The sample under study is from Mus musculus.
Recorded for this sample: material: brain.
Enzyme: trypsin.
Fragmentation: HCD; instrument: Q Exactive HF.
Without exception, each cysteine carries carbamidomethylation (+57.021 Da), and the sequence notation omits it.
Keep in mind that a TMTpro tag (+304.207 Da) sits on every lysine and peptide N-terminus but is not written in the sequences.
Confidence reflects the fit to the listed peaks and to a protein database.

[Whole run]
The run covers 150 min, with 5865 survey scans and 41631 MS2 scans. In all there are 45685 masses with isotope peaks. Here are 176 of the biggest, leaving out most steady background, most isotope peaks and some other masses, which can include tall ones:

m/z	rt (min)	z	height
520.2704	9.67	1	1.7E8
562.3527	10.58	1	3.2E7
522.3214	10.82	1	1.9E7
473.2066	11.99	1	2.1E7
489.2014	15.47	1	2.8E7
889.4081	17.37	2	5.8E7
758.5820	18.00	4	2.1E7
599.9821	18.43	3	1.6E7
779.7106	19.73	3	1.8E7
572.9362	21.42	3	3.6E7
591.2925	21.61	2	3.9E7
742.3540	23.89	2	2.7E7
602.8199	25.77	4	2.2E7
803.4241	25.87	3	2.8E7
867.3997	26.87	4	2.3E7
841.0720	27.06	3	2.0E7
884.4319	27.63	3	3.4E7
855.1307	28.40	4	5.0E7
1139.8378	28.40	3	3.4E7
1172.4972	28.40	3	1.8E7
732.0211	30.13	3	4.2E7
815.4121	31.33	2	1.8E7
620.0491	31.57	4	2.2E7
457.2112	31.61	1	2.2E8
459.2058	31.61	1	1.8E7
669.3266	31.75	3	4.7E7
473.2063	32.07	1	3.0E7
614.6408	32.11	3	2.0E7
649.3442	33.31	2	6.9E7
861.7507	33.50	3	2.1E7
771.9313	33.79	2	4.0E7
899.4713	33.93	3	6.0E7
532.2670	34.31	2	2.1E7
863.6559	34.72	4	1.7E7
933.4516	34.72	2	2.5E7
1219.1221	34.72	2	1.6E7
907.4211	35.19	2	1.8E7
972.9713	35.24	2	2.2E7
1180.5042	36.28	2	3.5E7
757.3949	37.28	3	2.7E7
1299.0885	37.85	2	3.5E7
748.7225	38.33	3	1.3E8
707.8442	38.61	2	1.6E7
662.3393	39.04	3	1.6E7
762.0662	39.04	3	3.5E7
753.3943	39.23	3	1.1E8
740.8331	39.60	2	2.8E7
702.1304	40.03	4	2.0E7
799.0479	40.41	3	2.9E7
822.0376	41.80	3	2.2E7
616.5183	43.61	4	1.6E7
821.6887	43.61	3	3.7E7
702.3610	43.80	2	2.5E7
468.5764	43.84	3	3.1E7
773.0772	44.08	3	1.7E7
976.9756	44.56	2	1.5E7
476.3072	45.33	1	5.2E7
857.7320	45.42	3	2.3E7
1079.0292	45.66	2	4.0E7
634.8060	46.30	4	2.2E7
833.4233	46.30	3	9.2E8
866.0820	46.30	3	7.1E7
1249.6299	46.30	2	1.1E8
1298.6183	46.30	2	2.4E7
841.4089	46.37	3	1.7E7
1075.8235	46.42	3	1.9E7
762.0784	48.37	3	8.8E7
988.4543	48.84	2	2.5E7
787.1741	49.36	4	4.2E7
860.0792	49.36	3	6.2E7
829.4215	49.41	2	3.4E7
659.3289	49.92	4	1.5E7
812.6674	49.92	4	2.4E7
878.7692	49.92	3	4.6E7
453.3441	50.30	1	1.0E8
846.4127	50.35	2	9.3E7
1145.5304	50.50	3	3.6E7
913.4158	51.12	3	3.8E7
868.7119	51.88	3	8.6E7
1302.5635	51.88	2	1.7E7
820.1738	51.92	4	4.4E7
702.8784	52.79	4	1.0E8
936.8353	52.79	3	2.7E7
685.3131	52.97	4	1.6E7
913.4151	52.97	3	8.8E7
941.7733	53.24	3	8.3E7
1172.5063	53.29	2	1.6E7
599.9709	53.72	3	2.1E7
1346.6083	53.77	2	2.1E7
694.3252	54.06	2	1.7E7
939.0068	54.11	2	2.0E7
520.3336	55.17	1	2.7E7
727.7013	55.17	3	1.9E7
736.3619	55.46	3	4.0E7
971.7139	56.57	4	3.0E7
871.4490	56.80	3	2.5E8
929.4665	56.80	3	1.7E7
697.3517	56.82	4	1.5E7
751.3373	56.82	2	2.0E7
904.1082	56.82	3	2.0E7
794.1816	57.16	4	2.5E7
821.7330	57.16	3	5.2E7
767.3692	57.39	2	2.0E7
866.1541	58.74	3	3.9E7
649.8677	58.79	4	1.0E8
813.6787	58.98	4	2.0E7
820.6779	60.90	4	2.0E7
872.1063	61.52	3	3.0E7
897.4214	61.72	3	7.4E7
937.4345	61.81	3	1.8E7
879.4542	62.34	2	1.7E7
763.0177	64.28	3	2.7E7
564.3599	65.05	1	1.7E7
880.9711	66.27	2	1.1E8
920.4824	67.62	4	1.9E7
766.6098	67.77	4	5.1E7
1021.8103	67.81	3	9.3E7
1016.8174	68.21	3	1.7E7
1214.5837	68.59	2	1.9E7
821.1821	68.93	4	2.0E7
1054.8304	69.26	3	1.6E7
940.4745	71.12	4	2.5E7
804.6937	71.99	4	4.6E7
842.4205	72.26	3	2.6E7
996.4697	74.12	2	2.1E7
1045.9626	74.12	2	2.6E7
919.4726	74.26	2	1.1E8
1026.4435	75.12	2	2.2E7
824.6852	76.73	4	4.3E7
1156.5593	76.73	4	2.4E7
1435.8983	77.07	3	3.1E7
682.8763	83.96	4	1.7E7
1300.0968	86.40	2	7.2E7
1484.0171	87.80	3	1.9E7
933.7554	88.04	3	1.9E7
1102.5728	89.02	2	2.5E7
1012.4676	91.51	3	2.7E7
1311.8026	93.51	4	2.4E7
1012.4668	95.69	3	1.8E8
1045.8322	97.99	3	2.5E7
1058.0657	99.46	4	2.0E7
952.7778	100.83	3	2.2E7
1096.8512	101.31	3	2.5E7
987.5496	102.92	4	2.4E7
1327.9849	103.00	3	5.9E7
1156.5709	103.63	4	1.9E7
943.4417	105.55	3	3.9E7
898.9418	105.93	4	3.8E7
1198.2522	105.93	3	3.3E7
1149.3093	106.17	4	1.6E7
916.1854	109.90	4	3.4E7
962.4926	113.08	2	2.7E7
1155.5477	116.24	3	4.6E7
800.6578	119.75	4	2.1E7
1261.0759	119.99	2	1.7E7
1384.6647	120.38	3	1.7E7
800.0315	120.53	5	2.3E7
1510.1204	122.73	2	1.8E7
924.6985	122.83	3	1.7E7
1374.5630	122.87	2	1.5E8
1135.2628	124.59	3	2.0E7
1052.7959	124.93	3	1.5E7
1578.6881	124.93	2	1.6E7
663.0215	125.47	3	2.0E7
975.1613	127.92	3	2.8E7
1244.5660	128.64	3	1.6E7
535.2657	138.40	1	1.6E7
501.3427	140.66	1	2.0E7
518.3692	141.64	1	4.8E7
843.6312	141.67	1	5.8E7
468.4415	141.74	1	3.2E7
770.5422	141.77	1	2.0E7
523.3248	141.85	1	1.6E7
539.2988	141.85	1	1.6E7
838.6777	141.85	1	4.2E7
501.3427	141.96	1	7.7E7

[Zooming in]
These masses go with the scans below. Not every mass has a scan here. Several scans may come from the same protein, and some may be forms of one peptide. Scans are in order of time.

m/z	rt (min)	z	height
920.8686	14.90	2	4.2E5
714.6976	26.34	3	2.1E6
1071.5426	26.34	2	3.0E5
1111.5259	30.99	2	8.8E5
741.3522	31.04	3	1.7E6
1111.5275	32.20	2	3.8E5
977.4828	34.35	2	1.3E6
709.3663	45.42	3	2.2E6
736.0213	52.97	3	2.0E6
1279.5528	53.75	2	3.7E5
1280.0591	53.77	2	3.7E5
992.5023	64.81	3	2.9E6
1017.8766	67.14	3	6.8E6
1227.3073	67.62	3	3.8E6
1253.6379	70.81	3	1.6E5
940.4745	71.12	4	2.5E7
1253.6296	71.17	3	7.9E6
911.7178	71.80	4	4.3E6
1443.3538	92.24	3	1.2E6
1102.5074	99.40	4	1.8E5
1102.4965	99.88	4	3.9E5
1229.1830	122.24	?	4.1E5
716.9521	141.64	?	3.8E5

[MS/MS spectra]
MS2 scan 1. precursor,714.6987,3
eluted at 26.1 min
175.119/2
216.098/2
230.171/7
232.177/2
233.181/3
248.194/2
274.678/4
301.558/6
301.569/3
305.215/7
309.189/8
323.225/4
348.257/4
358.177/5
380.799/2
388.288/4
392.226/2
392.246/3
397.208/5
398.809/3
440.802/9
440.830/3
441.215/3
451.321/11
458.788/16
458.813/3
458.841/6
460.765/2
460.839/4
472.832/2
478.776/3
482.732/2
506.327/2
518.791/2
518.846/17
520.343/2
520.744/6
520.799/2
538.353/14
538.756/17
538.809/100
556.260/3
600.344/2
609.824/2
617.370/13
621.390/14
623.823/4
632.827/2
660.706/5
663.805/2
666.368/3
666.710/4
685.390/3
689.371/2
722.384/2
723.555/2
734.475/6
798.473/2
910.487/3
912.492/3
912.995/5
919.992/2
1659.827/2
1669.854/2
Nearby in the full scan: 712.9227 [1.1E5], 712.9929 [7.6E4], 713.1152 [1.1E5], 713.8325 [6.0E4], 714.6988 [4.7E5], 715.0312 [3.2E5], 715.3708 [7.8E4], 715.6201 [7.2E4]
Top candidate: SRS(+79.97)PSTESQLM(+15.99)SK
Estimated confidence: 98%
Ions assigned: {"451.321": "y1 +K", "538.353": "y2 +S", "685.390": "y3 +M(+15.99)", "798.473": "y4 +L", "392.246": "b1 +S", "274.678": "b2 2+ +R", "358.177": "b3 2+ +S(+79.97)", "520.343": "y2-H2O", "621.390": "y3-CH4SO", "734.475": "y4-CH4SO", "617.370": "b3-H3PO4", "309.189": "b3-H3PO4 2+", "441.215": "b5-H2O 2+", "556.260": "b7-H2O 2+", "623.823": "b9-H3PO4 2+", "663.805": "b9-H2O 2+", "305.215": "intact tag"}

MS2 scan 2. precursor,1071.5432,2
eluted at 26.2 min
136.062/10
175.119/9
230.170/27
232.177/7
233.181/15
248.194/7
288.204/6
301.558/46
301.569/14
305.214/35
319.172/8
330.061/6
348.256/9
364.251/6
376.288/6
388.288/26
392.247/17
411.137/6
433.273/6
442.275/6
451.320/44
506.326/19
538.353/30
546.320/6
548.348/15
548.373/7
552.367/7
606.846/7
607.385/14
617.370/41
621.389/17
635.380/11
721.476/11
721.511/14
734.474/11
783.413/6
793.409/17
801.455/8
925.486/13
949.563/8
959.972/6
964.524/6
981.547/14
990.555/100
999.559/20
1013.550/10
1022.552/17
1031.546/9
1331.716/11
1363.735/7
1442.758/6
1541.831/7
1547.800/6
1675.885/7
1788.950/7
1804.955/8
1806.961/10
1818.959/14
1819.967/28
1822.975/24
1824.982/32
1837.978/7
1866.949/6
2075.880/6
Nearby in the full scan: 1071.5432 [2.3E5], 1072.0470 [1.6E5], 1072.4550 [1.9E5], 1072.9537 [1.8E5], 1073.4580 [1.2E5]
Same neutral mass as scan 1, at another charge and at about the same time. A modification may sit on another residue here, which would move the fragments between the two sites. The peaks in common include scan 1's b1, y1 and y2.
Top candidate: SRSPS(+79.97)TESQLM(+15.99)SK
Estimated confidence: 55%
Alternatives: SRS(+79.97)PSTESQLM(+15.99)SK, probability 25%; SRSPST(+79.97)ESQLM(+15.99)SK, probability 15%
The doubt is over which residue is modified.
Ions assigned, taking the likeliest candidate: {"451.320": "y1 +K", "538.353": "y2 +S", "392.247": "b1 +S", "548.348": "b2 +R", "635.380": "b3 +S", "621.389": "y3-CH4SO", "734.474": "y4-CH4SO", "949.563": "y6-CH4SO", "617.370": "b3-H2O", "801.455": "b5-H3PO4", "1031.546": "b7-H3PO4", "364.251": "a1", "607.385": "a3", "1022.552": "prec-H3PO4 2+", "305.214": "intact tag"}

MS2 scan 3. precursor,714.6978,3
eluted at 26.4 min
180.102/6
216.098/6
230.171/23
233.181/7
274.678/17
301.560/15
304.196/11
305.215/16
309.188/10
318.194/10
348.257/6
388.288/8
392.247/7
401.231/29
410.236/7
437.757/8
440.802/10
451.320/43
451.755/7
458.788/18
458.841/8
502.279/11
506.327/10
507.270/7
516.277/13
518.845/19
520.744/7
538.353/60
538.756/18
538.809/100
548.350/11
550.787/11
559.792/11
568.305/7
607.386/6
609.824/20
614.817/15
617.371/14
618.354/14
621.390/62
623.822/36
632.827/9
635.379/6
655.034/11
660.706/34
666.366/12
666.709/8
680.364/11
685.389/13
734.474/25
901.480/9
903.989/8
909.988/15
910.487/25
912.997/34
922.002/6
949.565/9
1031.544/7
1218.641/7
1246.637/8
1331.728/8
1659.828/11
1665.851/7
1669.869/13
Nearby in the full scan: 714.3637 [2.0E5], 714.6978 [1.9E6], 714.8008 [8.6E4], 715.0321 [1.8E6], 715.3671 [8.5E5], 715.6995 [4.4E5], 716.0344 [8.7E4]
Same precursor as scan 1 and at about the same time. A modification may sit on another residue here, which would move the fragments between the two sites. Shared peaks include that scan's b1, b2 2+, y1, y2 and y3.
Top candidate: SRSPS(+79.97)TESQLM(+15.99)SK
Estimated confidence: 70%
Alternatives: SRSPST(+79.97)ESQLM(+15.99)SK, probability 25%
The doubt is over which residue is modified.
Ions assigned, taking the likeliest candidate: {"451.320": "y1 +K", "538.353": "y2 +S", "685.389": "y3 +M(+15.99)", "392.247": "b1 +S", "548.350": "b2 +R", "274.678": "b2 2+", "635.379": "b3 +S", "318.194": "b3 2+", "621.390": "y3-CH4SO", "734.474": "y4-CH4SO", "949.565": "y6-CH4SO", "617.371": "b3-H2O", "618.354": "b3-NH3", "309.188": "b3-H2O 2+", "401.231": "b5-H3PO4 2+", "451.755": "b6-H3PO4 2+", "1031.544": "b7-H3PO4", "516.277": "b7-H3PO4 2+", "559.792": "b8-H3PO4 2+", "1246.637": "b9-H3PO4", "623.822": "b9-H3PO4 2+", "680.364": "b10-H3PO4 2+", "607.386": "a3", "305.215": "intact tag"}

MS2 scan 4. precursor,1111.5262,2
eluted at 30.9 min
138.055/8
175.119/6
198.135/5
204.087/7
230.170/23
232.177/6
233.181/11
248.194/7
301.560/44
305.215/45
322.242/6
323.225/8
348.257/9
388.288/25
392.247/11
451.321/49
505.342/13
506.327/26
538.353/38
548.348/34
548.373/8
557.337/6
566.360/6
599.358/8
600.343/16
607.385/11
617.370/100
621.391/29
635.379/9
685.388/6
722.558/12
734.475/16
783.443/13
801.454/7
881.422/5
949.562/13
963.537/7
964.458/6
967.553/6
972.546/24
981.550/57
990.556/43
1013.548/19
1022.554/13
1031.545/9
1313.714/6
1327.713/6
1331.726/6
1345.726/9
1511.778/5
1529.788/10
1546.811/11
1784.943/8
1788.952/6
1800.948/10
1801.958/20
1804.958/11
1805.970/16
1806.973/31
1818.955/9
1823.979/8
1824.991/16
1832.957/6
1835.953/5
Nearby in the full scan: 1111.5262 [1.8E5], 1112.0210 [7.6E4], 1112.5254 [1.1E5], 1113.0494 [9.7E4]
Top candidate: SRSPS(+79.97)TES(+79.97)QLM(+15.99)SK
Estimated confidence: 35%
Alternatives: SRS(+79.97)PSTES(+79.97)QLM(+15.99)SK, probability 30%; SRSPS(+79.97)T(+79.97)ESQLM(+15.99)SK, probability 10%; SRS(+79.97)PST(+79.97)ESQLM(+15.99)SK, probability 10%
The doubt is over which residue is modified.
Ions assigned, taking the likeliest candidate: {"451.321": "y1 +K", "538.353": "y2 +S", "685.388": "y3 +M(+15.99)", "392.247": "b1 +S", "548.348": "b2 +R", "635.379": "b3 +S", "621.391": "y3-CH4SO", "734.475": "y4-CH4SO", "617.370": "b3-H2O", "801.454": "b5-H3PO4", "881.422": "b5-H2O", "1031.545": "b7-H3PO4", "607.385": "a3", "305.215": "intact tag"}

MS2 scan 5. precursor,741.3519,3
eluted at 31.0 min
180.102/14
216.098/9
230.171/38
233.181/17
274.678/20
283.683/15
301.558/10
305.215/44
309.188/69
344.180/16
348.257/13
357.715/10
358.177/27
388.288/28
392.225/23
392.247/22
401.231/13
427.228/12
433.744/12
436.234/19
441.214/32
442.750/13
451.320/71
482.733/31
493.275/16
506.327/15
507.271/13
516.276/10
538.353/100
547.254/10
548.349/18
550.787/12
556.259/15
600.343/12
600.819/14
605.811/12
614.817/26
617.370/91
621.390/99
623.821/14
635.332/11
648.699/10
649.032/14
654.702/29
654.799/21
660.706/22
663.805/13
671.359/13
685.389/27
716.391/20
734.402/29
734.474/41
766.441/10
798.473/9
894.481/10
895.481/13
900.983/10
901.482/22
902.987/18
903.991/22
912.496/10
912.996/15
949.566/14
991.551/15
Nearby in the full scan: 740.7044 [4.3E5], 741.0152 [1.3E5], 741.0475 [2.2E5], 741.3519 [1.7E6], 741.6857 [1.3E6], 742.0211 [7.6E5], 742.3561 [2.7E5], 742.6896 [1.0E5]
Top candidate: SRS(+79.97)PS(+79.97)TESQLM(+15.99)SK
Estimated confidence: 45%
Alternatives: SRS(+79.97)PSTES(+79.97)QLM(+15.99)SK, probability 35%; SRS(+79.97)PST(+79.97)ESQLM(+15.99)SK, probability 20%
The doubt is over which residue is modified.
Ions assigned, taking the likeliest candidate: {"451.320": "y1 +K", "538.353": "y2 +S", "685.389": "y3 +M(+15.99)", "798.473": "y4 +L", "392.247": "b1 +S", "548.349": "b2 +R", "274.678": "b2 2+", "358.177": "b3 2+ +S(+79.97)", "621.390": "y3-CH4SO", "734.474": "y4-CH4SO", "949.566": "y6-CH4SO", "617.370": "b3-H3PO4", "309.188": "b3-H3PO4 2+", "357.715": "b4-H3PO4 2+", "441.214": "b5-H3PO4 2+", "556.259": "b7-H3PO4 2+", "663.805": "b9-H3PO4 2+", "305.215": "intact tag"}

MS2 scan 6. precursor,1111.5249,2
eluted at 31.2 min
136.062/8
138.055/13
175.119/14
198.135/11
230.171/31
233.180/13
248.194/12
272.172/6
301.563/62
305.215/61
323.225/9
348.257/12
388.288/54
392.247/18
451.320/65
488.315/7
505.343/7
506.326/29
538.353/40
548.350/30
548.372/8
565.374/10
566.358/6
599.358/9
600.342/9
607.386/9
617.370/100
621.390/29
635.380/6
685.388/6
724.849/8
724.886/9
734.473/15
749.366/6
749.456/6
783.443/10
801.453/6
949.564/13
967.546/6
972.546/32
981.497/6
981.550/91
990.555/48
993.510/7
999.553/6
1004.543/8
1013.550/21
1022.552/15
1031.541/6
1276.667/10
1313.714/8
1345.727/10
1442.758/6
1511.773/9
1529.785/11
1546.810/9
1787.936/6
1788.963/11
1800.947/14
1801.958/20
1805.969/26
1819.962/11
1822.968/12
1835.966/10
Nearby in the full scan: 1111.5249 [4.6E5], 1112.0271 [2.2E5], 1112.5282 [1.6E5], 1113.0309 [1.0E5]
Top candidate: SRSPS(+79.97)TES(+79.97)QLM(+15.99)SK
Estimated confidence: 30%
Alternatives: SRSPS(+79.97)T(+79.97)ESQLM(+15.99)SK, probability 20%; SRS(+79.97)PSTES(+79.97)QLM(+15.99)SK, probability 15%; SRSPST(+79.97)ES(+79.97)QLM(+15.99)SK, probability 15%
The doubt is over which residue is modified.
Ions assigned, taking the likeliest candidate: {"451.320": "y1 +K", "538.353": "y2 +S", "685.388": "y3 +M(+15.99)", "392.247": "b1 +S", "548.350": "b2 +R", "635.380": "b3 +S", "621.390": "y3-CH4SO", "734.473": "y4-CH4SO", "617.370": "b3-H2O", "801.453": "b5-H3PO4", "1031.541": "b7-H3PO4", "607.386": "a3", "305.215": "intact tag"}

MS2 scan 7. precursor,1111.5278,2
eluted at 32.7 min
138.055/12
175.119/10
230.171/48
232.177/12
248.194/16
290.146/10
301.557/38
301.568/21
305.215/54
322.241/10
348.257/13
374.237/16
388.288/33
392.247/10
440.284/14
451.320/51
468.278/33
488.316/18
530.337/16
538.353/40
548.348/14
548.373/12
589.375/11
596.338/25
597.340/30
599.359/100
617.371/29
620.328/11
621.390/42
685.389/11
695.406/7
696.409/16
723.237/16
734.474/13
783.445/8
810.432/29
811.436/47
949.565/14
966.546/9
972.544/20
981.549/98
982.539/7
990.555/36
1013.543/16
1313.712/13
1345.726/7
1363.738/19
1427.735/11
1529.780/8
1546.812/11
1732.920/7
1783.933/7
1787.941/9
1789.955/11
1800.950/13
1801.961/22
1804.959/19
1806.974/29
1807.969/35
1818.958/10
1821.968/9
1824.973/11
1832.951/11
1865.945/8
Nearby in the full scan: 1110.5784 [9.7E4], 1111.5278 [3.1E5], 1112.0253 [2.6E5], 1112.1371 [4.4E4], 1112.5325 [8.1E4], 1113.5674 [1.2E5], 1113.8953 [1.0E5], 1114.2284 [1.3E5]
Against scan 1, this peptide measures about 79.97 Da heavier. Shared peaks include scan 1's b1, y1, y2 and y3.
Top candidate: SRS(+79.97)PSTES(+79.97)QLM(+15.99)SK
Estimated confidence: 50%
Alternatives: SRS(+79.97)PS(+79.97)TESQLM(+15.99)SK, probability 15%; SRS(+79.97)PST(+79.97)ESQLM(+15.99)SK, probability 15%
The doubt is over which residue is modified.
Ions assigned, taking the likeliest candidate: {"451.320": "y1 +K", "538.353": "y2 +S", "685.389": "y3 +M(+15.99)", "392.247": "b1 +S", "548.348": "b2 +R", "621.390": "y3-CH4SO", "734.474": "y4-CH4SO", "530.337": "b2-H2O", "617.371": "b3-H3PO4", "305.215": "intact tag"}

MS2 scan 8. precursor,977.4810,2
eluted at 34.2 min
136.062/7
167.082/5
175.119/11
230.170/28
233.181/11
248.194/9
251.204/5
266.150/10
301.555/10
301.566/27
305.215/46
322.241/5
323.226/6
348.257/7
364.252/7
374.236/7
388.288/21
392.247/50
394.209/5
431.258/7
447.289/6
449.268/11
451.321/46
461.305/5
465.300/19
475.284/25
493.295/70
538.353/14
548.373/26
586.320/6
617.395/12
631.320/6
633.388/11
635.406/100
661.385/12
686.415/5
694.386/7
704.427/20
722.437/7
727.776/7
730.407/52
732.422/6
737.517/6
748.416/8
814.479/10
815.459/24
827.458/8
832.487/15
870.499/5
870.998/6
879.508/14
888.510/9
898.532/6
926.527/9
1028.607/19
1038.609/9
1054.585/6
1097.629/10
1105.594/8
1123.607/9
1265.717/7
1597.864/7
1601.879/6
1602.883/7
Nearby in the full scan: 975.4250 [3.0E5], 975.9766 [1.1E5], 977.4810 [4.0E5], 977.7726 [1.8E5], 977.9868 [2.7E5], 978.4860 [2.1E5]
Top candidate: STPAS(+79.97)PVQS(+79.97)PSK
Estimated confidence: 99%
Ions assigned: {"451.321": "y1 +K", "538.353": "y2 +S", "635.406": "y3 +P", "392.247": "b1 +S", "493.295": "b2 +T", "661.385": "b4 +PA", "617.395": "y3-H2O", "704.427": "y4-H3PO4", "832.487": "y5-H3PO4", "1028.607": "y7-H3PO4", "475.284": "b2-H2O", "730.407": "b5-H3PO4", "827.458": "b6-H3PO4", "926.527": "b7-H3PO4", "1054.585": "b8-H3PO4", "364.252": "a1", "465.300": "a2", "633.388": "a4", "305.215": "intact tag"}

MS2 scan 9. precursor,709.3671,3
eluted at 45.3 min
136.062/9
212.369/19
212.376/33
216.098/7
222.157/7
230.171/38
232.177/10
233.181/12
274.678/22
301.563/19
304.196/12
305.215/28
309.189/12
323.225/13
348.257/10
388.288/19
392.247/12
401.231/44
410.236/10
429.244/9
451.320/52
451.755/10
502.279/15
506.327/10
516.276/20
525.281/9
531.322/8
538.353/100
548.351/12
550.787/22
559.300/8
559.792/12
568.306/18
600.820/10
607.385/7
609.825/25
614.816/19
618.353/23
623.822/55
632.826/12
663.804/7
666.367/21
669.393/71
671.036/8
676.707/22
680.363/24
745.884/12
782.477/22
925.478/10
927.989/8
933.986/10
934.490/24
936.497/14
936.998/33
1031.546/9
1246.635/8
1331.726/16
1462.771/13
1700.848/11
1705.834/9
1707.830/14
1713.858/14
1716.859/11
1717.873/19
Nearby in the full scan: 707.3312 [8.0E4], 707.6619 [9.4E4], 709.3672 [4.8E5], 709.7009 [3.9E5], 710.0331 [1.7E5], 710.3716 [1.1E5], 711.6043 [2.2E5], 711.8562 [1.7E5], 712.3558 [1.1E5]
Compared with scan 1, the neutral mass is about 15.99 Da lighter. Shared peaks include scan 1's b1, b2 2+, y1 and y2. Moved by the same mass: that scan's y3 to 669.393, y4 to 782.477.
Top candidate: SRSPS(+79.97)TESQLMSK
Estimated confidence: 55%
Alternatives: SRS(+79.97)PSTESQLMSK, probability 30%; SRSPST(+79.97)ESQLMSK, probability 15%
The doubt is over which residue is modified.
Ions assigned, taking the likeliest candidate: {"451.320": "y1 +K", "538.353": "y2 +S", "669.393": "y3 +M", "782.477": "y4 +L", "392.247": "b1 +S", "548.351": "b2 +R", "274.678": "b2 2+", "531.322": "b2-NH3", "618.353": "b3-NH3", "309.189": "b3-H2O 2+", "401.231": "b5-H3PO4 2+", "451.755": "b6-H3PO4 2+", "1031.546": "b7-H3PO4", "516.276": "b7-H3PO4 2+", "559.792": "b8-H3PO4 2+", "1246.635": "b9-H3PO4", "623.822": "b9-H3PO4 2+", "663.804": "b9-H2O 2+", "680.363": "b10-H3PO4 2+", "745.884": "b11-H3PO4 2+", "607.385": "a3", "676.707": "prec-H3PO4 3+", "216.098": "internal SQ", "305.215": "intact tag"}

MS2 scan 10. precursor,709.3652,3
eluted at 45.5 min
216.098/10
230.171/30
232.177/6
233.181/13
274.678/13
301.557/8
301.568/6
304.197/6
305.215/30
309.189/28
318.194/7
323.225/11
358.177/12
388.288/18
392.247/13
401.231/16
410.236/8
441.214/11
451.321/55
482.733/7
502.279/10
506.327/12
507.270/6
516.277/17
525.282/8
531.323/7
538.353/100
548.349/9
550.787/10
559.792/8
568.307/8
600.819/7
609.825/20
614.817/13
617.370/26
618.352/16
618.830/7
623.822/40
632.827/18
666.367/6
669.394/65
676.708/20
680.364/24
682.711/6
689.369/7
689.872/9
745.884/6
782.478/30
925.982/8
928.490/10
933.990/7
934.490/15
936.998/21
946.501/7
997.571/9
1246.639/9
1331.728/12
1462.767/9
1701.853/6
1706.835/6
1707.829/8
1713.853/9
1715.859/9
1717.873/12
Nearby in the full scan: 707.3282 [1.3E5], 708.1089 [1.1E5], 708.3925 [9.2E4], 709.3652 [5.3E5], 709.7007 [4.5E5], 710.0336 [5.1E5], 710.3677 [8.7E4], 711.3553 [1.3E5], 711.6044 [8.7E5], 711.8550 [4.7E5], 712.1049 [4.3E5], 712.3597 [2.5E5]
Against scan 1, the neutral mass is about 16.00 Da lighter. Recurring here: scan 1's b1, b2 2+, b3 2+, y1 and y2. Shifted by that mass: that scan's y3 to 669.394, y4 to 782.478.
Top candidate: SRS(+79.97)PSTESQLMSK
Estimated confidence: 75%
Alternatives: SRSPS(+79.97)TESQLMSK, probability 15%
The doubt is over which residue is modified.
Ions assigned, taking the likeliest candidate: {"451.321": "y1 +K", "538.353": "y2 +S", "669.394": "y3 +M", "782.478": "y4 +L", "997.571": "y6 +SQ", "392.247": "b1 +S", "548.349": "b2 +R", "274.678": "b2 2+", "358.177": "b3 2+ +S(+79.97)", "531.323": "b2-NH3", "617.370": "b3-H3PO4", "309.189": "b3-H3PO4 2+", "401.231": "b5-H3PO4 2+", "441.214": "b5-H2O 2+", "516.277": "b7-H3PO4 2+", "559.792": "b8-H3PO4 2+", "1246.639": "b9-H3PO4", "623.822": "b9-H3PO4 2+", "680.364": "b10-H3PO4 2+", "745.884": "b11-H3PO4 2+", "676.708": "prec-H3PO4 3+", "216.098": "internal SQ", "305.215": "intact tag"}

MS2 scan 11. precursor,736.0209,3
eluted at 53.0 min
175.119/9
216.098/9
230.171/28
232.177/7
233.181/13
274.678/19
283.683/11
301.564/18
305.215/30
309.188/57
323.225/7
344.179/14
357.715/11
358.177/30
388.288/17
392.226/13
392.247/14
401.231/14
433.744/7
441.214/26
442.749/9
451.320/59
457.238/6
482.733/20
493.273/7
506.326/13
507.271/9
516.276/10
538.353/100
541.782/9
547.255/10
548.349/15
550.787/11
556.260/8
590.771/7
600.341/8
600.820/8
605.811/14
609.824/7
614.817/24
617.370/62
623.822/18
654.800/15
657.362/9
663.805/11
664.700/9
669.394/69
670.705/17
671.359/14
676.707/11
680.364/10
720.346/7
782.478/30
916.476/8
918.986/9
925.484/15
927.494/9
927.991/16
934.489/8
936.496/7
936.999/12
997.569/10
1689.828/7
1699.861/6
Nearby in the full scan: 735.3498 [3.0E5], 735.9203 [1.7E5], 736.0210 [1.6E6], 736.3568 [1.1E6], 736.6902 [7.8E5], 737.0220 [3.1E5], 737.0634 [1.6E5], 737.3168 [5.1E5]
Against scan 1, the neutral mass is about 63.97 Da heavier. Recurring here: scan 1's b1, b2 2+, b3 2+, y1 and y2.
Top candidate: SRS(+79.97)PS(+79.97)TESQLMSK
Estimated confidence: 80%
Alternatives: SRS(+79.97)PST(+79.97)ESQLMSK, probability 15%
The doubt is over which residue is modified.
Ions assigned, taking the likeliest candidate: {"451.320": "y1 +K", "538.353": "y2 +S", "669.394": "y3 +M", "782.478": "y4 +L", "997.569": "y6 +SQ", "392.247": "b1 +S", "548.349": "b2 +R", "274.678": "b2 2+", "358.177": "b3 2+ +S(+79.97)", "617.370": "b3-H3PO4", "309.188": "b3-H3PO4 2+", "357.715": "b4-H3PO4 2+", "441.214": "b5-H3PO4 2+", "556.260": "b7-H3PO4 2+", "663.805": "b9-H3PO4 2+", "720.346": "b10-H3PO4 2+", "216.098": "internal SQ", "305.215": "intact tag"}

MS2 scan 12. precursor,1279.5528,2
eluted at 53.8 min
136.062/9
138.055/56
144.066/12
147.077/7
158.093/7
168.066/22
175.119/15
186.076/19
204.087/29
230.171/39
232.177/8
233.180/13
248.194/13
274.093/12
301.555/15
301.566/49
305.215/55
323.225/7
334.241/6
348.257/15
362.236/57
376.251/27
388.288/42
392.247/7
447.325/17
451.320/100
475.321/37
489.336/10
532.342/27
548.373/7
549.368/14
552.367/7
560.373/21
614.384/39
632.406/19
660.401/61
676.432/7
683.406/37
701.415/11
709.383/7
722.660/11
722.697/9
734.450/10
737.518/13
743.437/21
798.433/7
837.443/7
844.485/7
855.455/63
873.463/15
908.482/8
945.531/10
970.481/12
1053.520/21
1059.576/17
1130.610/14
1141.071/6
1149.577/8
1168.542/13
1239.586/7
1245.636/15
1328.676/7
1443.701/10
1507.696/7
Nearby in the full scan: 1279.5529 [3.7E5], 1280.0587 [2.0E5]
Top candidate: GLGQM(+15.99)TT(+79.97)NADTDGDS(+79.97)YK
Estimated confidence: 65%
Alternatives: GLGQM(+15.99)TTNADT(+79.97)DGDS(+79.97)YK, probability 25%; GLGQM(+15.99)T(+79.97)TNADTDGDS(+79.97)YK, probability 10%
The doubt is over which residue is modified.
Ions assigned, taking the likeliest candidate: {"451.320": "y1 +K", "614.384": "y2 +Y", "362.236": "b1 +G", "475.321": "b2 +L", "532.342": "b3 +G", "660.401": "b4 +Q", "908.482": "b6 +M(+15.99)T", "683.406": "y3-H3PO4", "798.433": "y4-H3PO4", "855.455": "y5-H3PO4", "970.481": "y6-H3PO4", "743.437": "b5-CH4SO", "844.485": "b6-CH4SO", "1507.696": "b12-H3PO4", "334.241": "a1", "447.325": "a2", "632.406": "a4", "305.215": "intact tag"}

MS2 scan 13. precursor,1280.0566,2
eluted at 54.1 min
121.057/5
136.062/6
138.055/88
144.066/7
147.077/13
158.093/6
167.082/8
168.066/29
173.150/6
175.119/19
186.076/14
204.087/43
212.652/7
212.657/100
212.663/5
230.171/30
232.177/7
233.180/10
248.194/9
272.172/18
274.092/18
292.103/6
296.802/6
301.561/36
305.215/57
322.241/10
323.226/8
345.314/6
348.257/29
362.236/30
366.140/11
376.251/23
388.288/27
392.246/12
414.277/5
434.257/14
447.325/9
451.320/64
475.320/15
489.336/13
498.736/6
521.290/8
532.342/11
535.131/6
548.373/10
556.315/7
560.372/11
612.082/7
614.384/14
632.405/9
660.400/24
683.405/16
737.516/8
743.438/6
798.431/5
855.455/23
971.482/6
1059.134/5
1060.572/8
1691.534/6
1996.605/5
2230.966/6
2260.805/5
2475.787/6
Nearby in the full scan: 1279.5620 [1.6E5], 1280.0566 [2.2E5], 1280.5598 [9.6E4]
Top candidate: GLGQM(+15.99)T(+79.97)TNADTDGDS(+79.97)YK isolated at M+1
Estimated confidence: 40%
Alternatives: GLGQM(+15.99)TTNADT(+79.97)DGDS(+79.97)YK isolated at M+1, probability 20%; GLGQM(+15.99)TT(+79.97)NADTDGDS(+79.97)YK isolated at M+1, probability 20%
The doubt is over which residue is modified.
Ions assigned, taking the likeliest candidate: {"451.320": "y1 +K", "614.384": "y2 +Y", "362.236": "b1 +G", "475.320": "b2 +L", "532.342": "b3 +G", "660.400": "b4 +Q", "683.405": "y3-H3PO4", "798.431": "y4-H3PO4", "855.455": "y5-H3PO4", "743.438": "b5-CH4SO", "447.325": "a2", "632.405": "a4", "305.215": "intact tag"}

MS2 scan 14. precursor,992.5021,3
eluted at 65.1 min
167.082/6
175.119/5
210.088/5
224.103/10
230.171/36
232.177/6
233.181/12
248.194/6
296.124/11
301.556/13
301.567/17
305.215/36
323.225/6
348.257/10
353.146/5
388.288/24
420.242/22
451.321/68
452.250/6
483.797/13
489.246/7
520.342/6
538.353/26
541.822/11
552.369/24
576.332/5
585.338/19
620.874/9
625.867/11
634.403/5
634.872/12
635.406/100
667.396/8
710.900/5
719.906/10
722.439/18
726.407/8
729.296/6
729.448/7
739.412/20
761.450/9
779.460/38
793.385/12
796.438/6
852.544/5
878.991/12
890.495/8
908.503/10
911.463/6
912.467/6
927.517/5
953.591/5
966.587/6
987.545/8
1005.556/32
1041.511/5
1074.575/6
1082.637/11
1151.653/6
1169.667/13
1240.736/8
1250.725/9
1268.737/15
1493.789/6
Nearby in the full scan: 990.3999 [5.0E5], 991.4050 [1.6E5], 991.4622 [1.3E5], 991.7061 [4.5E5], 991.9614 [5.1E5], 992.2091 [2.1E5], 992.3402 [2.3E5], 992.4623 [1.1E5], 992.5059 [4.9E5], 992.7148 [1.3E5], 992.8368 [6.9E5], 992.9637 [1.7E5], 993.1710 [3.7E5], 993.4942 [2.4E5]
Top candidate: DKTESVTS(+79.97)GPLS(+79.97)PEGSPSK
Estimated confidence: 75%
Alternatives: DKTESVT(+79.97)SGPLS(+79.97)PEGSPSK, probability 20%
The doubt is over which residue is modified.
Ions assigned, taking the likeliest candidate: {"451.321": "y1 +K", "538.353": "y2 +S", "635.406": "y3 +P", "722.439": "y4 +S", "779.460": "y5 +G", "908.503": "y6 +E", "1005.556": "y7 +P", "420.242": "b1 +D", "852.544": "b2 +K", "953.591": "b3 +T", "1082.637": "b4 +E", "541.822": "b4 2+", "1169.667": "b5 +S", "585.338": "b5 2+", "1268.737": "b6 +V", "634.872": "b6 2+", "520.342": "y2-H2O", "761.450": "y5-H2O", "890.495": "y6-H2O", "987.545": "y7-H2O", "1074.575": "y8-H3PO4", "1151.653": "b5-H2O", "576.332": "b5-H2O 2+", "1250.725": "b6-H2O", "625.867": "b6-H2O 2+", "719.906": "b8-H3PO4 2+", "1240.736": "a6", "305.215": "intact tag"}

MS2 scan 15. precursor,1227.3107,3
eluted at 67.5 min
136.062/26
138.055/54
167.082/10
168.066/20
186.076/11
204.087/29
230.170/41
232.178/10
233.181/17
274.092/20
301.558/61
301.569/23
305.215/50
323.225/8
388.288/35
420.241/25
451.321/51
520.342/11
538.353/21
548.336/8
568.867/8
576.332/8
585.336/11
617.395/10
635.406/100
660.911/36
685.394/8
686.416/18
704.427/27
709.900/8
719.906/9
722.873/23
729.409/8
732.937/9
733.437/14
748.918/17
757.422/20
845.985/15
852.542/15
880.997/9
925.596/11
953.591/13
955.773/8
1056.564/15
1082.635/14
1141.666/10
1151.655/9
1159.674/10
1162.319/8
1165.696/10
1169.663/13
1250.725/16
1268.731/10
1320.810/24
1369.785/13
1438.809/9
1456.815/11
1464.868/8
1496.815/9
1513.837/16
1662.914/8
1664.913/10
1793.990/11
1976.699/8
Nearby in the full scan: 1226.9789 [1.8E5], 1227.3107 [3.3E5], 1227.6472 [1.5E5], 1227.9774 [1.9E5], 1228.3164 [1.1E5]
Top candidate: DKTESVTSGPLS(+79.97)PEGSPSKS(+79.97)PSK isolated at M+1
Estimated confidence: 99%
Ions assigned: {"451.321": "y1 +K", "538.353": "y2 +S", "635.406": "y3 +P", "709.900": "y7 2+", "420.241": "b1 +D", "852.542": "b2 +K", "953.591": "b3 +T", "1082.635": "b4 +E", "1169.663": "b5 +S", "585.336": "b5 2+", "1268.731": "b6 +V", "1369.785": "b7 +T", "685.394": "b7 2+", "1456.815": "b8 +S", "1513.837": "b9 +G", "757.422": "b9 2+", "520.342": "y2-H2O", "617.395": "y3-H2O", "704.427": "y4-H3PO4", "568.867": "y5-H3PO4 2+", "1320.810": "y7-H3PO4", "660.911": "y7-H3PO4 2+", "1464.868": "y9-H3PO4", "732.937": "y9-H3PO4 2+", "845.985": "y11-H3PO4 2+", "1151.655": "b5-H2O", "576.332": "b5-H2O 2+", "1250.725": "b6-H2O", "1438.809": "b8-H2O", "719.906": "b8-H2O 2+", "1496.815": "b9-NH3", "925.596": "a3", "1141.666": "a5", "305.215": "intact tag", "733.437": "y9-H3PO4 2+ 13C"}

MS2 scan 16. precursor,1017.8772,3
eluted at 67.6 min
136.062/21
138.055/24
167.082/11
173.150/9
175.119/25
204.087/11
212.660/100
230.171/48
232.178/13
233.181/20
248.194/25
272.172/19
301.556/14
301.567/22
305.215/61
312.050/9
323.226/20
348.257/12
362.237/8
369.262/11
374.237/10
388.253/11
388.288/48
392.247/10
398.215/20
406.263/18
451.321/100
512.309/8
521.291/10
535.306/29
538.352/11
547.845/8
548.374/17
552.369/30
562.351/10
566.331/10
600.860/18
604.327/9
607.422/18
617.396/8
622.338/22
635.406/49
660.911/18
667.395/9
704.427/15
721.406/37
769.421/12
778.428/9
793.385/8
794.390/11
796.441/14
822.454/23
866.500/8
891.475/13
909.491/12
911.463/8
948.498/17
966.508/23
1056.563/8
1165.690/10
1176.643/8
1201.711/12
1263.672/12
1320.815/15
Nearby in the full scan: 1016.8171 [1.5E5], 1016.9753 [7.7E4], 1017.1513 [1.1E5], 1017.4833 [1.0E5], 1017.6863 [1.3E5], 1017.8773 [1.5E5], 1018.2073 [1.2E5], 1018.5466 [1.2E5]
Top candidate: TESVTSGPLSPEGSPSKS(+79.97)PSK
Estimated confidence: 98%
Ions assigned: {"451.321": "y1 +K", "538.352": "y2 +S", "635.406": "y3 +P", "406.263": "b1 +T", "535.306": "b2 +E", "622.338": "b3 +S", "721.406": "b4 +V", "822.454": "b5 +T", "909.491": "b6 +S", "966.508": "b7 +G", "1176.643": "b9 +PL", "1263.672": "b10 +S", "617.396": "y3-H2O", "704.427": "y4-H3PO4", "1320.815": "y7-H3PO4", "660.911": "y7-H3PO4 2+", "604.327": "b3-H2O", "891.475": "b6-H2O", "948.498": "b7-H2O", "305.215": "intact tag"}

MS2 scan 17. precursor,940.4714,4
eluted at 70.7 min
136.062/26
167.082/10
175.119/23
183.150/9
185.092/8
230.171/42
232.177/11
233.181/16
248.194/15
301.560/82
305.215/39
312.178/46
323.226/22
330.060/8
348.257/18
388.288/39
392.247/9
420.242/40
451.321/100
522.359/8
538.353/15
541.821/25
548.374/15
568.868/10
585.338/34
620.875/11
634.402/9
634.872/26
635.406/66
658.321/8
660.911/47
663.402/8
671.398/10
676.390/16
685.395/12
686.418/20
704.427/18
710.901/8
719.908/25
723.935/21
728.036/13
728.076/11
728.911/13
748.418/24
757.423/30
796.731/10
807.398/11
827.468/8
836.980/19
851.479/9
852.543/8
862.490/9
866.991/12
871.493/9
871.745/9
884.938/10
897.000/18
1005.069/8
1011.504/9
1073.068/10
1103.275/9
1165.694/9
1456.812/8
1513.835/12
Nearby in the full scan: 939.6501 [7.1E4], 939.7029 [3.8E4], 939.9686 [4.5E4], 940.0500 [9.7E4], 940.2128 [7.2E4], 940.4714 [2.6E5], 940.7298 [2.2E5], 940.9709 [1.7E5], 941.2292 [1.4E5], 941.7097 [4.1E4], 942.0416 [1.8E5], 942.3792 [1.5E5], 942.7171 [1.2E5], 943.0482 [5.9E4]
Against scan 16, the neutral mass is about 707.25 Da heavier. The peaks in common include that scan's y1, y2 and y3.
Top candidate: DKTESVTSGPLS(+79.97)PEGS(+79.97)PSKS(+79.97)PSK
Estimated confidence: 95%
Ions assigned: {"451.321": "y1 +K", "538.353": "y2 +S", "635.406": "y3 +P", "420.242": "b1 +D", "852.543": "b2 +K", "541.821": "b4 2+ +TE", "585.338": "b5 2+ +S", "634.872": "b6 2+ +V", "685.395": "b7 2+ +T", "1456.812": "b8 +S", "728.911": "b8 2+", "1513.835": "b9 +G", "757.423": "b9 2+", "862.490": "b11 2+ +PL", "704.427": "y4-H3PO4", "568.868": "y5-H3PO4 2+", "660.911": "y7-H3PO4 2+", "676.390": "b7-H2O 2+", "719.908": "b8-H2O 2+", "748.418": "b9-H2O 2+", "897.000": "b12-H3PO4 2+", "392.247": "a1", "167.082": "internal PS-H2O", "185.092": "internal PS", "663.402": "internal KTE", "305.215": "intact tag"}

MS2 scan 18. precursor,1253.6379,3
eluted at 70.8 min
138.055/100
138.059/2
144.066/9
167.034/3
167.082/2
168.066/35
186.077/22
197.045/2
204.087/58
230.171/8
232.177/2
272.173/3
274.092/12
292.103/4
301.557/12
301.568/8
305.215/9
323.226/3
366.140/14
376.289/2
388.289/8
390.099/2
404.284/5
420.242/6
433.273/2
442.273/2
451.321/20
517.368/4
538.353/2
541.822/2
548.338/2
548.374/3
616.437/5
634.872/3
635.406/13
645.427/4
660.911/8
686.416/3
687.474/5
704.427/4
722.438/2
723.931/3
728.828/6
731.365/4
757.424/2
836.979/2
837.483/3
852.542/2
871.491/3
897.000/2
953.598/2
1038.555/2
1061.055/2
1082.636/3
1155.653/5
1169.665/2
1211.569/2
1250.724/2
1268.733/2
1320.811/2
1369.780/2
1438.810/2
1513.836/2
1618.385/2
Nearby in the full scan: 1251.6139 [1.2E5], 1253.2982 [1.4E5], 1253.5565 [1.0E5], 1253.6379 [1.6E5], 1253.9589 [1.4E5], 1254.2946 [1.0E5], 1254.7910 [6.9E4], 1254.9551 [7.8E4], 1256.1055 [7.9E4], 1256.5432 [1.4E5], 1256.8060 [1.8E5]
Same neutral mass as scan 17, in a different charge state and at about the same time. A modification may sit on another residue here, which would move the fragments between the two sites. Recurring here: that scan's b2, b4 2+, b6 2+, b9, b9 2+, y1, y2 and y3.
Top candidate: DKTESVTSGPLS(+79.97)PEGS(+79.97)PS(+79.97)KSPSK
Estimated confidence: 50%
Alternatives: DKTESVTSGPLS(+79.97)PEGS(+79.97)PSKS(+79.97)PSK, probability 30%
The doubt is over which residue is modified.
Ions assigned, taking the likeliest candidate: {"451.321": "y1 +K", "538.353": "y2 +S", "635.406": "y3 +P", "722.438": "y4 +S", "420.242": "b1 +D", "852.542": "b2 +K", "953.598": "b3 +T", "1082.636": "b4 +E", "541.822": "b4 2+", "1169.665": "b5 +S", "1268.733": "b6 +V", "634.872": "b6 2+", "1369.780": "b7 +T", "1513.836": "b9 +SG", "757.424": "b9 2+", "704.427": "y4-H2O", "1320.811": "y7-H3PO4", "660.911": "y7-H3PO4 2+", "1250.724": "b6-H2O", "1438.810": "b8-H2O", "897.000": "b12-H3PO4 2+", "1038.555": "b15-H3PO4 2+", "305.215": "intact tag"}

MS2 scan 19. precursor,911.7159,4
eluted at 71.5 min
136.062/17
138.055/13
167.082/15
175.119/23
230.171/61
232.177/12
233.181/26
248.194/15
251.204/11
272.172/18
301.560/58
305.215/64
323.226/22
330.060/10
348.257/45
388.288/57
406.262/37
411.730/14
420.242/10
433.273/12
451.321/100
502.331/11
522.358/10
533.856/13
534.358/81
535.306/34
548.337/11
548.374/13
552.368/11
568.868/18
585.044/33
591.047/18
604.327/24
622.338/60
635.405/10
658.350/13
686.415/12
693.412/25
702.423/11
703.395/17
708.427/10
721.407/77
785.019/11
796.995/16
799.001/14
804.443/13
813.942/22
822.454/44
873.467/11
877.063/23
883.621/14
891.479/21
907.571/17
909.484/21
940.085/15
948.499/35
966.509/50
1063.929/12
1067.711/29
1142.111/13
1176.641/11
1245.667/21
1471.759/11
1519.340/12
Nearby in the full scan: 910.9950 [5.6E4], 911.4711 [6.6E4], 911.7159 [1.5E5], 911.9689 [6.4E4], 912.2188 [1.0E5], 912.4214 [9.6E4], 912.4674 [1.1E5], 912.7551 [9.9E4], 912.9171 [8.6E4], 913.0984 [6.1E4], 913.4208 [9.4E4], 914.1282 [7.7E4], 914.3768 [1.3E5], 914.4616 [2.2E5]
Compared with scan 16, the neutral mass is about 592.22 Da heavier. Shared peaks include scan 16's b2, b3, b4, b5, b6, b7, b9 and y1.
Top candidate: TESVTSGPLS(+79.97)PEGS(+79.97)PSKS(+79.97)PSKK
Estimated confidence: 95%
Ions assigned: {"451.321": "y1 +K", "883.621": "y2 +K", "1067.711": "y4 +PS", "534.358": "y4 2+", "406.262": "b1 +T", "535.306": "b2 +E", "622.338": "b3 +S", "721.407": "b4 +V", "822.454": "b5 +T", "909.484": "b6 +S", "966.509": "b7 +G", "1176.641": "b9 +PL", "568.868": "y5-H3PO4 2+", "785.019": "y6-H3PO4 2+", "877.063": "y8-H3PO4 2+", "1142.111": "y12-H2O 2+", "604.327": "b3-H2O", "703.395": "b4-H2O", "804.443": "b5-H2O", "891.479": "b6-H2O", "948.499": "b7-H2O", "1245.667": "b10-H3PO4", "1471.759": "b12-H3PO4", "693.412": "a4", "305.215": "intact tag"}

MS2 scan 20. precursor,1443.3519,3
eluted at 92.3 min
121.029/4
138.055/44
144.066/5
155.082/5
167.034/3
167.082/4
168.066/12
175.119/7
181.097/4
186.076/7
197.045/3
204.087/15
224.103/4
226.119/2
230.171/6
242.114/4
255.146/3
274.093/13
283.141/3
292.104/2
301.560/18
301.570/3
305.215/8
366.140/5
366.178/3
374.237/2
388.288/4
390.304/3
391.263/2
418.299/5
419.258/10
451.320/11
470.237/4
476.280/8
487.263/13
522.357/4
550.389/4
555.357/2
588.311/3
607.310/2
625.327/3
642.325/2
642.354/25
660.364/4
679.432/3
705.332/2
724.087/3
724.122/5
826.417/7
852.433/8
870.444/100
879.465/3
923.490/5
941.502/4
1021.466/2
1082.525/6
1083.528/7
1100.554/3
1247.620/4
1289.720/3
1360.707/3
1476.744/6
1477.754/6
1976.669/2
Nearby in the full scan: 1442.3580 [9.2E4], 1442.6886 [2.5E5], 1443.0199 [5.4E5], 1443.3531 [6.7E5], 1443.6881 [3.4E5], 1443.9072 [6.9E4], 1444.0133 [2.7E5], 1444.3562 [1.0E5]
Top candidate: LHESEEAFIPDDSSQYRT(+79.97)PS(+79.97)PGEQQQVQEVK isolated at M+1
Estimated confidence: 25%
Alternatives: LHESEEAFIPDDS(+79.97)SQYRT(+79.97)PSPGEQQQVQEVK isolated at M+1, probability 15%; LHESEEAFIPDDSS(+79.97)QYRT(+79.97)PSPGEQQQVQEVK isolated at M+1, probability 10%; LHESEEAFIPDDS(+79.97)SQYRTPS(+79.97)PGEQQQVQEVK isolated at M+1, probability 10%
The doubt is over which residue is modified.
Ions assigned, taking the likeliest candidate: {"451.320": "y1 +K", "550.389": "y2 +V", "679.432": "y3 +E", "418.299": "b1 +L", "555.357": "b2 +H", "1100.554": "b7", "1247.620": "b8 +F", "1360.707": "b9 +I", "390.304": "a1", "305.215": "intact tag"}

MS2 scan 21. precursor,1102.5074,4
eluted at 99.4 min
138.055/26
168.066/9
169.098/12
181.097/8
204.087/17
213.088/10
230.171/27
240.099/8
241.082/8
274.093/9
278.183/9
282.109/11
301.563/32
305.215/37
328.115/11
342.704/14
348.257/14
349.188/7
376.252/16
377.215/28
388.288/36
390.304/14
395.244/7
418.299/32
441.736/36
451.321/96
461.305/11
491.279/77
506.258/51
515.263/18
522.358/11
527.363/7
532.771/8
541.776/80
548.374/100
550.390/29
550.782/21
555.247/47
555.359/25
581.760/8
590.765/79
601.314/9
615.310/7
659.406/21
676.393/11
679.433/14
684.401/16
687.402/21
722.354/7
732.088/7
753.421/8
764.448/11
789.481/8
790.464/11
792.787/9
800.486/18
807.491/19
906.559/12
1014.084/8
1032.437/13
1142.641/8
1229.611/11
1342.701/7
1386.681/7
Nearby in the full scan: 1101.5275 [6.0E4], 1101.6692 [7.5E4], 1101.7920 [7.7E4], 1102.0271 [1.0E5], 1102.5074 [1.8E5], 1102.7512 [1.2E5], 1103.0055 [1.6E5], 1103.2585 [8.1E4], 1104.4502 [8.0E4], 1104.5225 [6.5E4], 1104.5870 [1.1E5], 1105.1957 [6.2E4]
Top candidate: LHES(+79.97)EEAFIPDDSSQYRT(+79.97)PS(+79.97)PGEQQQVQEVK
Estimated confidence: 30%
Alternatives: LHES(+79.97)EEAFIPDDS(+79.97)SQYRTPS(+79.97)PGEQQQVQEVK, probability 10%; LHES(+79.97)EEAFIPDDSS(+79.97)QYRTPS(+79.97)PGEQQQVQEVK, probability 10%; LHES(+79.97)EEAFIPDDS(+79.97)SQYRT(+79.97)PSPGEQQQVQEVK, probability 10%
The doubt is over which residue is modified.
Ions assigned, taking the likeliest candidate: {"451.321": "y1 +K", "550.390": "y2 +V", "679.433": "y3 +E", "807.491": "y4 +Q", "906.559": "y5 +V", "418.299": "b1 +L", "555.359": "b2 +H", "278.183": "b2 2+", "684.401": "b3 +E", "342.704": "b3 2+", "555.247": "b6 2+ +S(+79.97)EE", "590.765": "b7 2+ +A", "789.481": "y4-H2O", "790.464": "y4-NH3", "395.244": "y4-H2O 2+", "753.421": "b4-H3PO4", "377.215": "b4-H3PO4 2+", "441.736": "b5-H3PO4 2+", "506.258": "b6-H3PO4 2+", "541.776": "b7-H3PO4 2+", "581.760": "b7-H2O 2+", "1229.611": "b8-H3PO4", "615.310": "b8-H3PO4 2+", "1342.701": "b9-H3PO4", "390.304": "a1", "527.363": "a2", "213.088": "internal PD", "328.115": "internal PDD", "305.215": "intact tag"}

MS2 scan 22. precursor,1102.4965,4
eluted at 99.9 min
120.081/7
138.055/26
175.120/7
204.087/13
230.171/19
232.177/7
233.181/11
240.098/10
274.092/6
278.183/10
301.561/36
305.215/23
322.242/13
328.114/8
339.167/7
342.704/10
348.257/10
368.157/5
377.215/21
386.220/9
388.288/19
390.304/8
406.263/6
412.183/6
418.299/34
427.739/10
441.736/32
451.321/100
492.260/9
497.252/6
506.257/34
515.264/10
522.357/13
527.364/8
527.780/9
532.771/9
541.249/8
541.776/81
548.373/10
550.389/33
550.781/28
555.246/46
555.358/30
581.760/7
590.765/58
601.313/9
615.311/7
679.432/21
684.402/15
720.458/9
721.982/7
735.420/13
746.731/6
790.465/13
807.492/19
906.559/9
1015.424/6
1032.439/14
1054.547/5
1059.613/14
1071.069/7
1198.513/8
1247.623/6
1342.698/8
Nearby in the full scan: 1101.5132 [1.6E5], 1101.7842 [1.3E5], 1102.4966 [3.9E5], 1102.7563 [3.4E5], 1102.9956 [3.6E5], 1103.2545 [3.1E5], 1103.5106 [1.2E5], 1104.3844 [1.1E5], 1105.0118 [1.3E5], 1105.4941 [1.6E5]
Top candidate: LHES(+79.97)EEAFIPDDSSQYRT(+79.97)PS(+79.97)PGEQQQVQEVK
Estimated confidence: 30%
Alternatives: LHES(+79.97)EEAFIPDDS(+79.97)SQYRTPS(+79.97)PGEQQQVQEVK, probability 15%; LHES(+79.97)EEAFIPDDSS(+79.97)QYRTPS(+79.97)PGEQQQVQEVK, probability 10%; LHES(+79.97)EEAFIPDDS(+79.97)SQYRT(+79.97)PSPGEQQQVQEVK, probability 10%
The doubt is over which residue is modified.
Ions assigned, taking the likeliest candidate: {"451.321": "y1 +K", "550.389": "y2 +V", "679.432": "y3 +E", "807.492": "y4 +Q", "906.559": "y5 +V", "418.299": "b1 +L", "555.358": "b2 +H", "278.183": "b2 2+", "684.402": "b3 +E", "342.704": "b3 2+", "555.246": "b6 2+ +S(+79.97)EE", "590.765": "b7 2+ +A", "790.465": "y4-NH3", "377.215": "b4-H3PO4 2+", "441.736": "b5-H3PO4 2+", "506.257": "b6-H3PO4 2+", "541.776": "b7-H3PO4 2+", "581.760": "b7-H2O 2+", "615.311": "b8-H3PO4 2+", "1342.698": "b9-H3PO4", "390.304": "a1", "527.364": "a2", "328.114": "internal PDD", "412.183": "internal PGEQ", "120.081": "F immonium", "305.215": "intact tag"}

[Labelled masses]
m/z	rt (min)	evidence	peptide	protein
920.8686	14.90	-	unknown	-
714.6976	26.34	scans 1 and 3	SRS(+79.97)PSTESQLM(+15.99)SK	Add2
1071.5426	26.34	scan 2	SRSPS(+79.97)TESQLM(+15.99)SK (site uncertain)	Add2
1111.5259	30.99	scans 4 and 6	SRSPS(+79.97)TES(+79.97)QLM(+15.99)SK (site uncertain)	Add2
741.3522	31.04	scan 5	SRS(+79.97)PS(+79.97)TESQLM(+15.99)SK (site uncertain)	Add2
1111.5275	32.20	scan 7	SRS(+79.97)PSTES(+79.97)QLM(+15.99)SK (uncertain)	Add2, if the peptide is right
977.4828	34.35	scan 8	STPAS(+79.97)PVQS(+79.97)PSK	Add2
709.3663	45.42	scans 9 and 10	SRS(+79.97)PSTESQLMSK (site uncertain)	Add2
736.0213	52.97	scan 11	SRS(+79.97)PS(+79.97)TESQLMSK (site uncertain)	Add2
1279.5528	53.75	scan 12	GLGQM(+15.99)TT(+79.97)NADTDGDS(+79.97)YK (site uncertain)	Add2
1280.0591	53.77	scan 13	GLGQM(+15.99)T(+79.97)TNADTDGDS(+79.97)YK isolated at M+1 (site uncertain)	Add2
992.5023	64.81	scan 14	DKTESVTS(+79.97)GPLS(+79.97)PEGSPSK (site uncertain)	Add2
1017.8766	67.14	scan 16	TESVTSGPLSPEGSPSKS(+79.97)PSK	Add2
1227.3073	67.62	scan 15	DKTESVTSGPLS(+79.97)PEGSPSKS(+79.97)PSK isolated at M+1	Add2
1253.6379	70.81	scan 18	DKTESVTSGPLS(+79.97)PEGS(+79.97)PS(+79.97)KSPSK (site uncertain)	Add2
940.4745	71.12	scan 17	DKTESVTSGPLS(+79.97)PEGS(+79.97)PSKS(+79.97)PSK	Add2
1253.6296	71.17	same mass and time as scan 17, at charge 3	DKTESVTSGPLS(+79.97)PEGS(+79.97)PSKS(+79.97)PSK	Add2
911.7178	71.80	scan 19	TESVTSGPLS(+79.97)PEGS(+79.97)PSKS(+79.97)PSKK	Add2
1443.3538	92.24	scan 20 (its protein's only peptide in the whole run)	LHESEEAFIPDDSSQYRT(+79.97)PS(+79.97)PGEQQQVQEVK isolated at M+1 (only a guess)	Small membrane A-kinase anchor protein (Q9CPS8), if the peptide is right (rests on one peptide)
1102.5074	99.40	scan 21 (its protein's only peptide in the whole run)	LHES(+79.97)EEAFIPDDSSQYRT(+79.97)PS(+79.97)PGEQQQVQEVK (only a guess)	Small membrane A-kinase anchor protein (Q9CPS8), if the peptide is right (rests on one peptide)
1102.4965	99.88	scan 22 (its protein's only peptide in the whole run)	LHES(+79.97)EEAFIPDDSSQYRT(+79.97)PS(+79.97)PGEQQQVQEVK (only a guess)	Small membrane A-kinase anchor protein (Q9CPS8), if the peptide is right (rests on one peptide)
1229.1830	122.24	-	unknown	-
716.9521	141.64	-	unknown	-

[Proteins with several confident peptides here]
- Scans 1, 2, 3, 4, 5, 6, 8, 9, 10, 11, 12, 13, 14, 15, 16, 17, 18 and 19: 7 peptides of Beta-adducin (Add2, Q9QYB8). These scans cover residues 528-540, 598-609 and 664-704 of its 725 residues. Scan 7 may belong here too.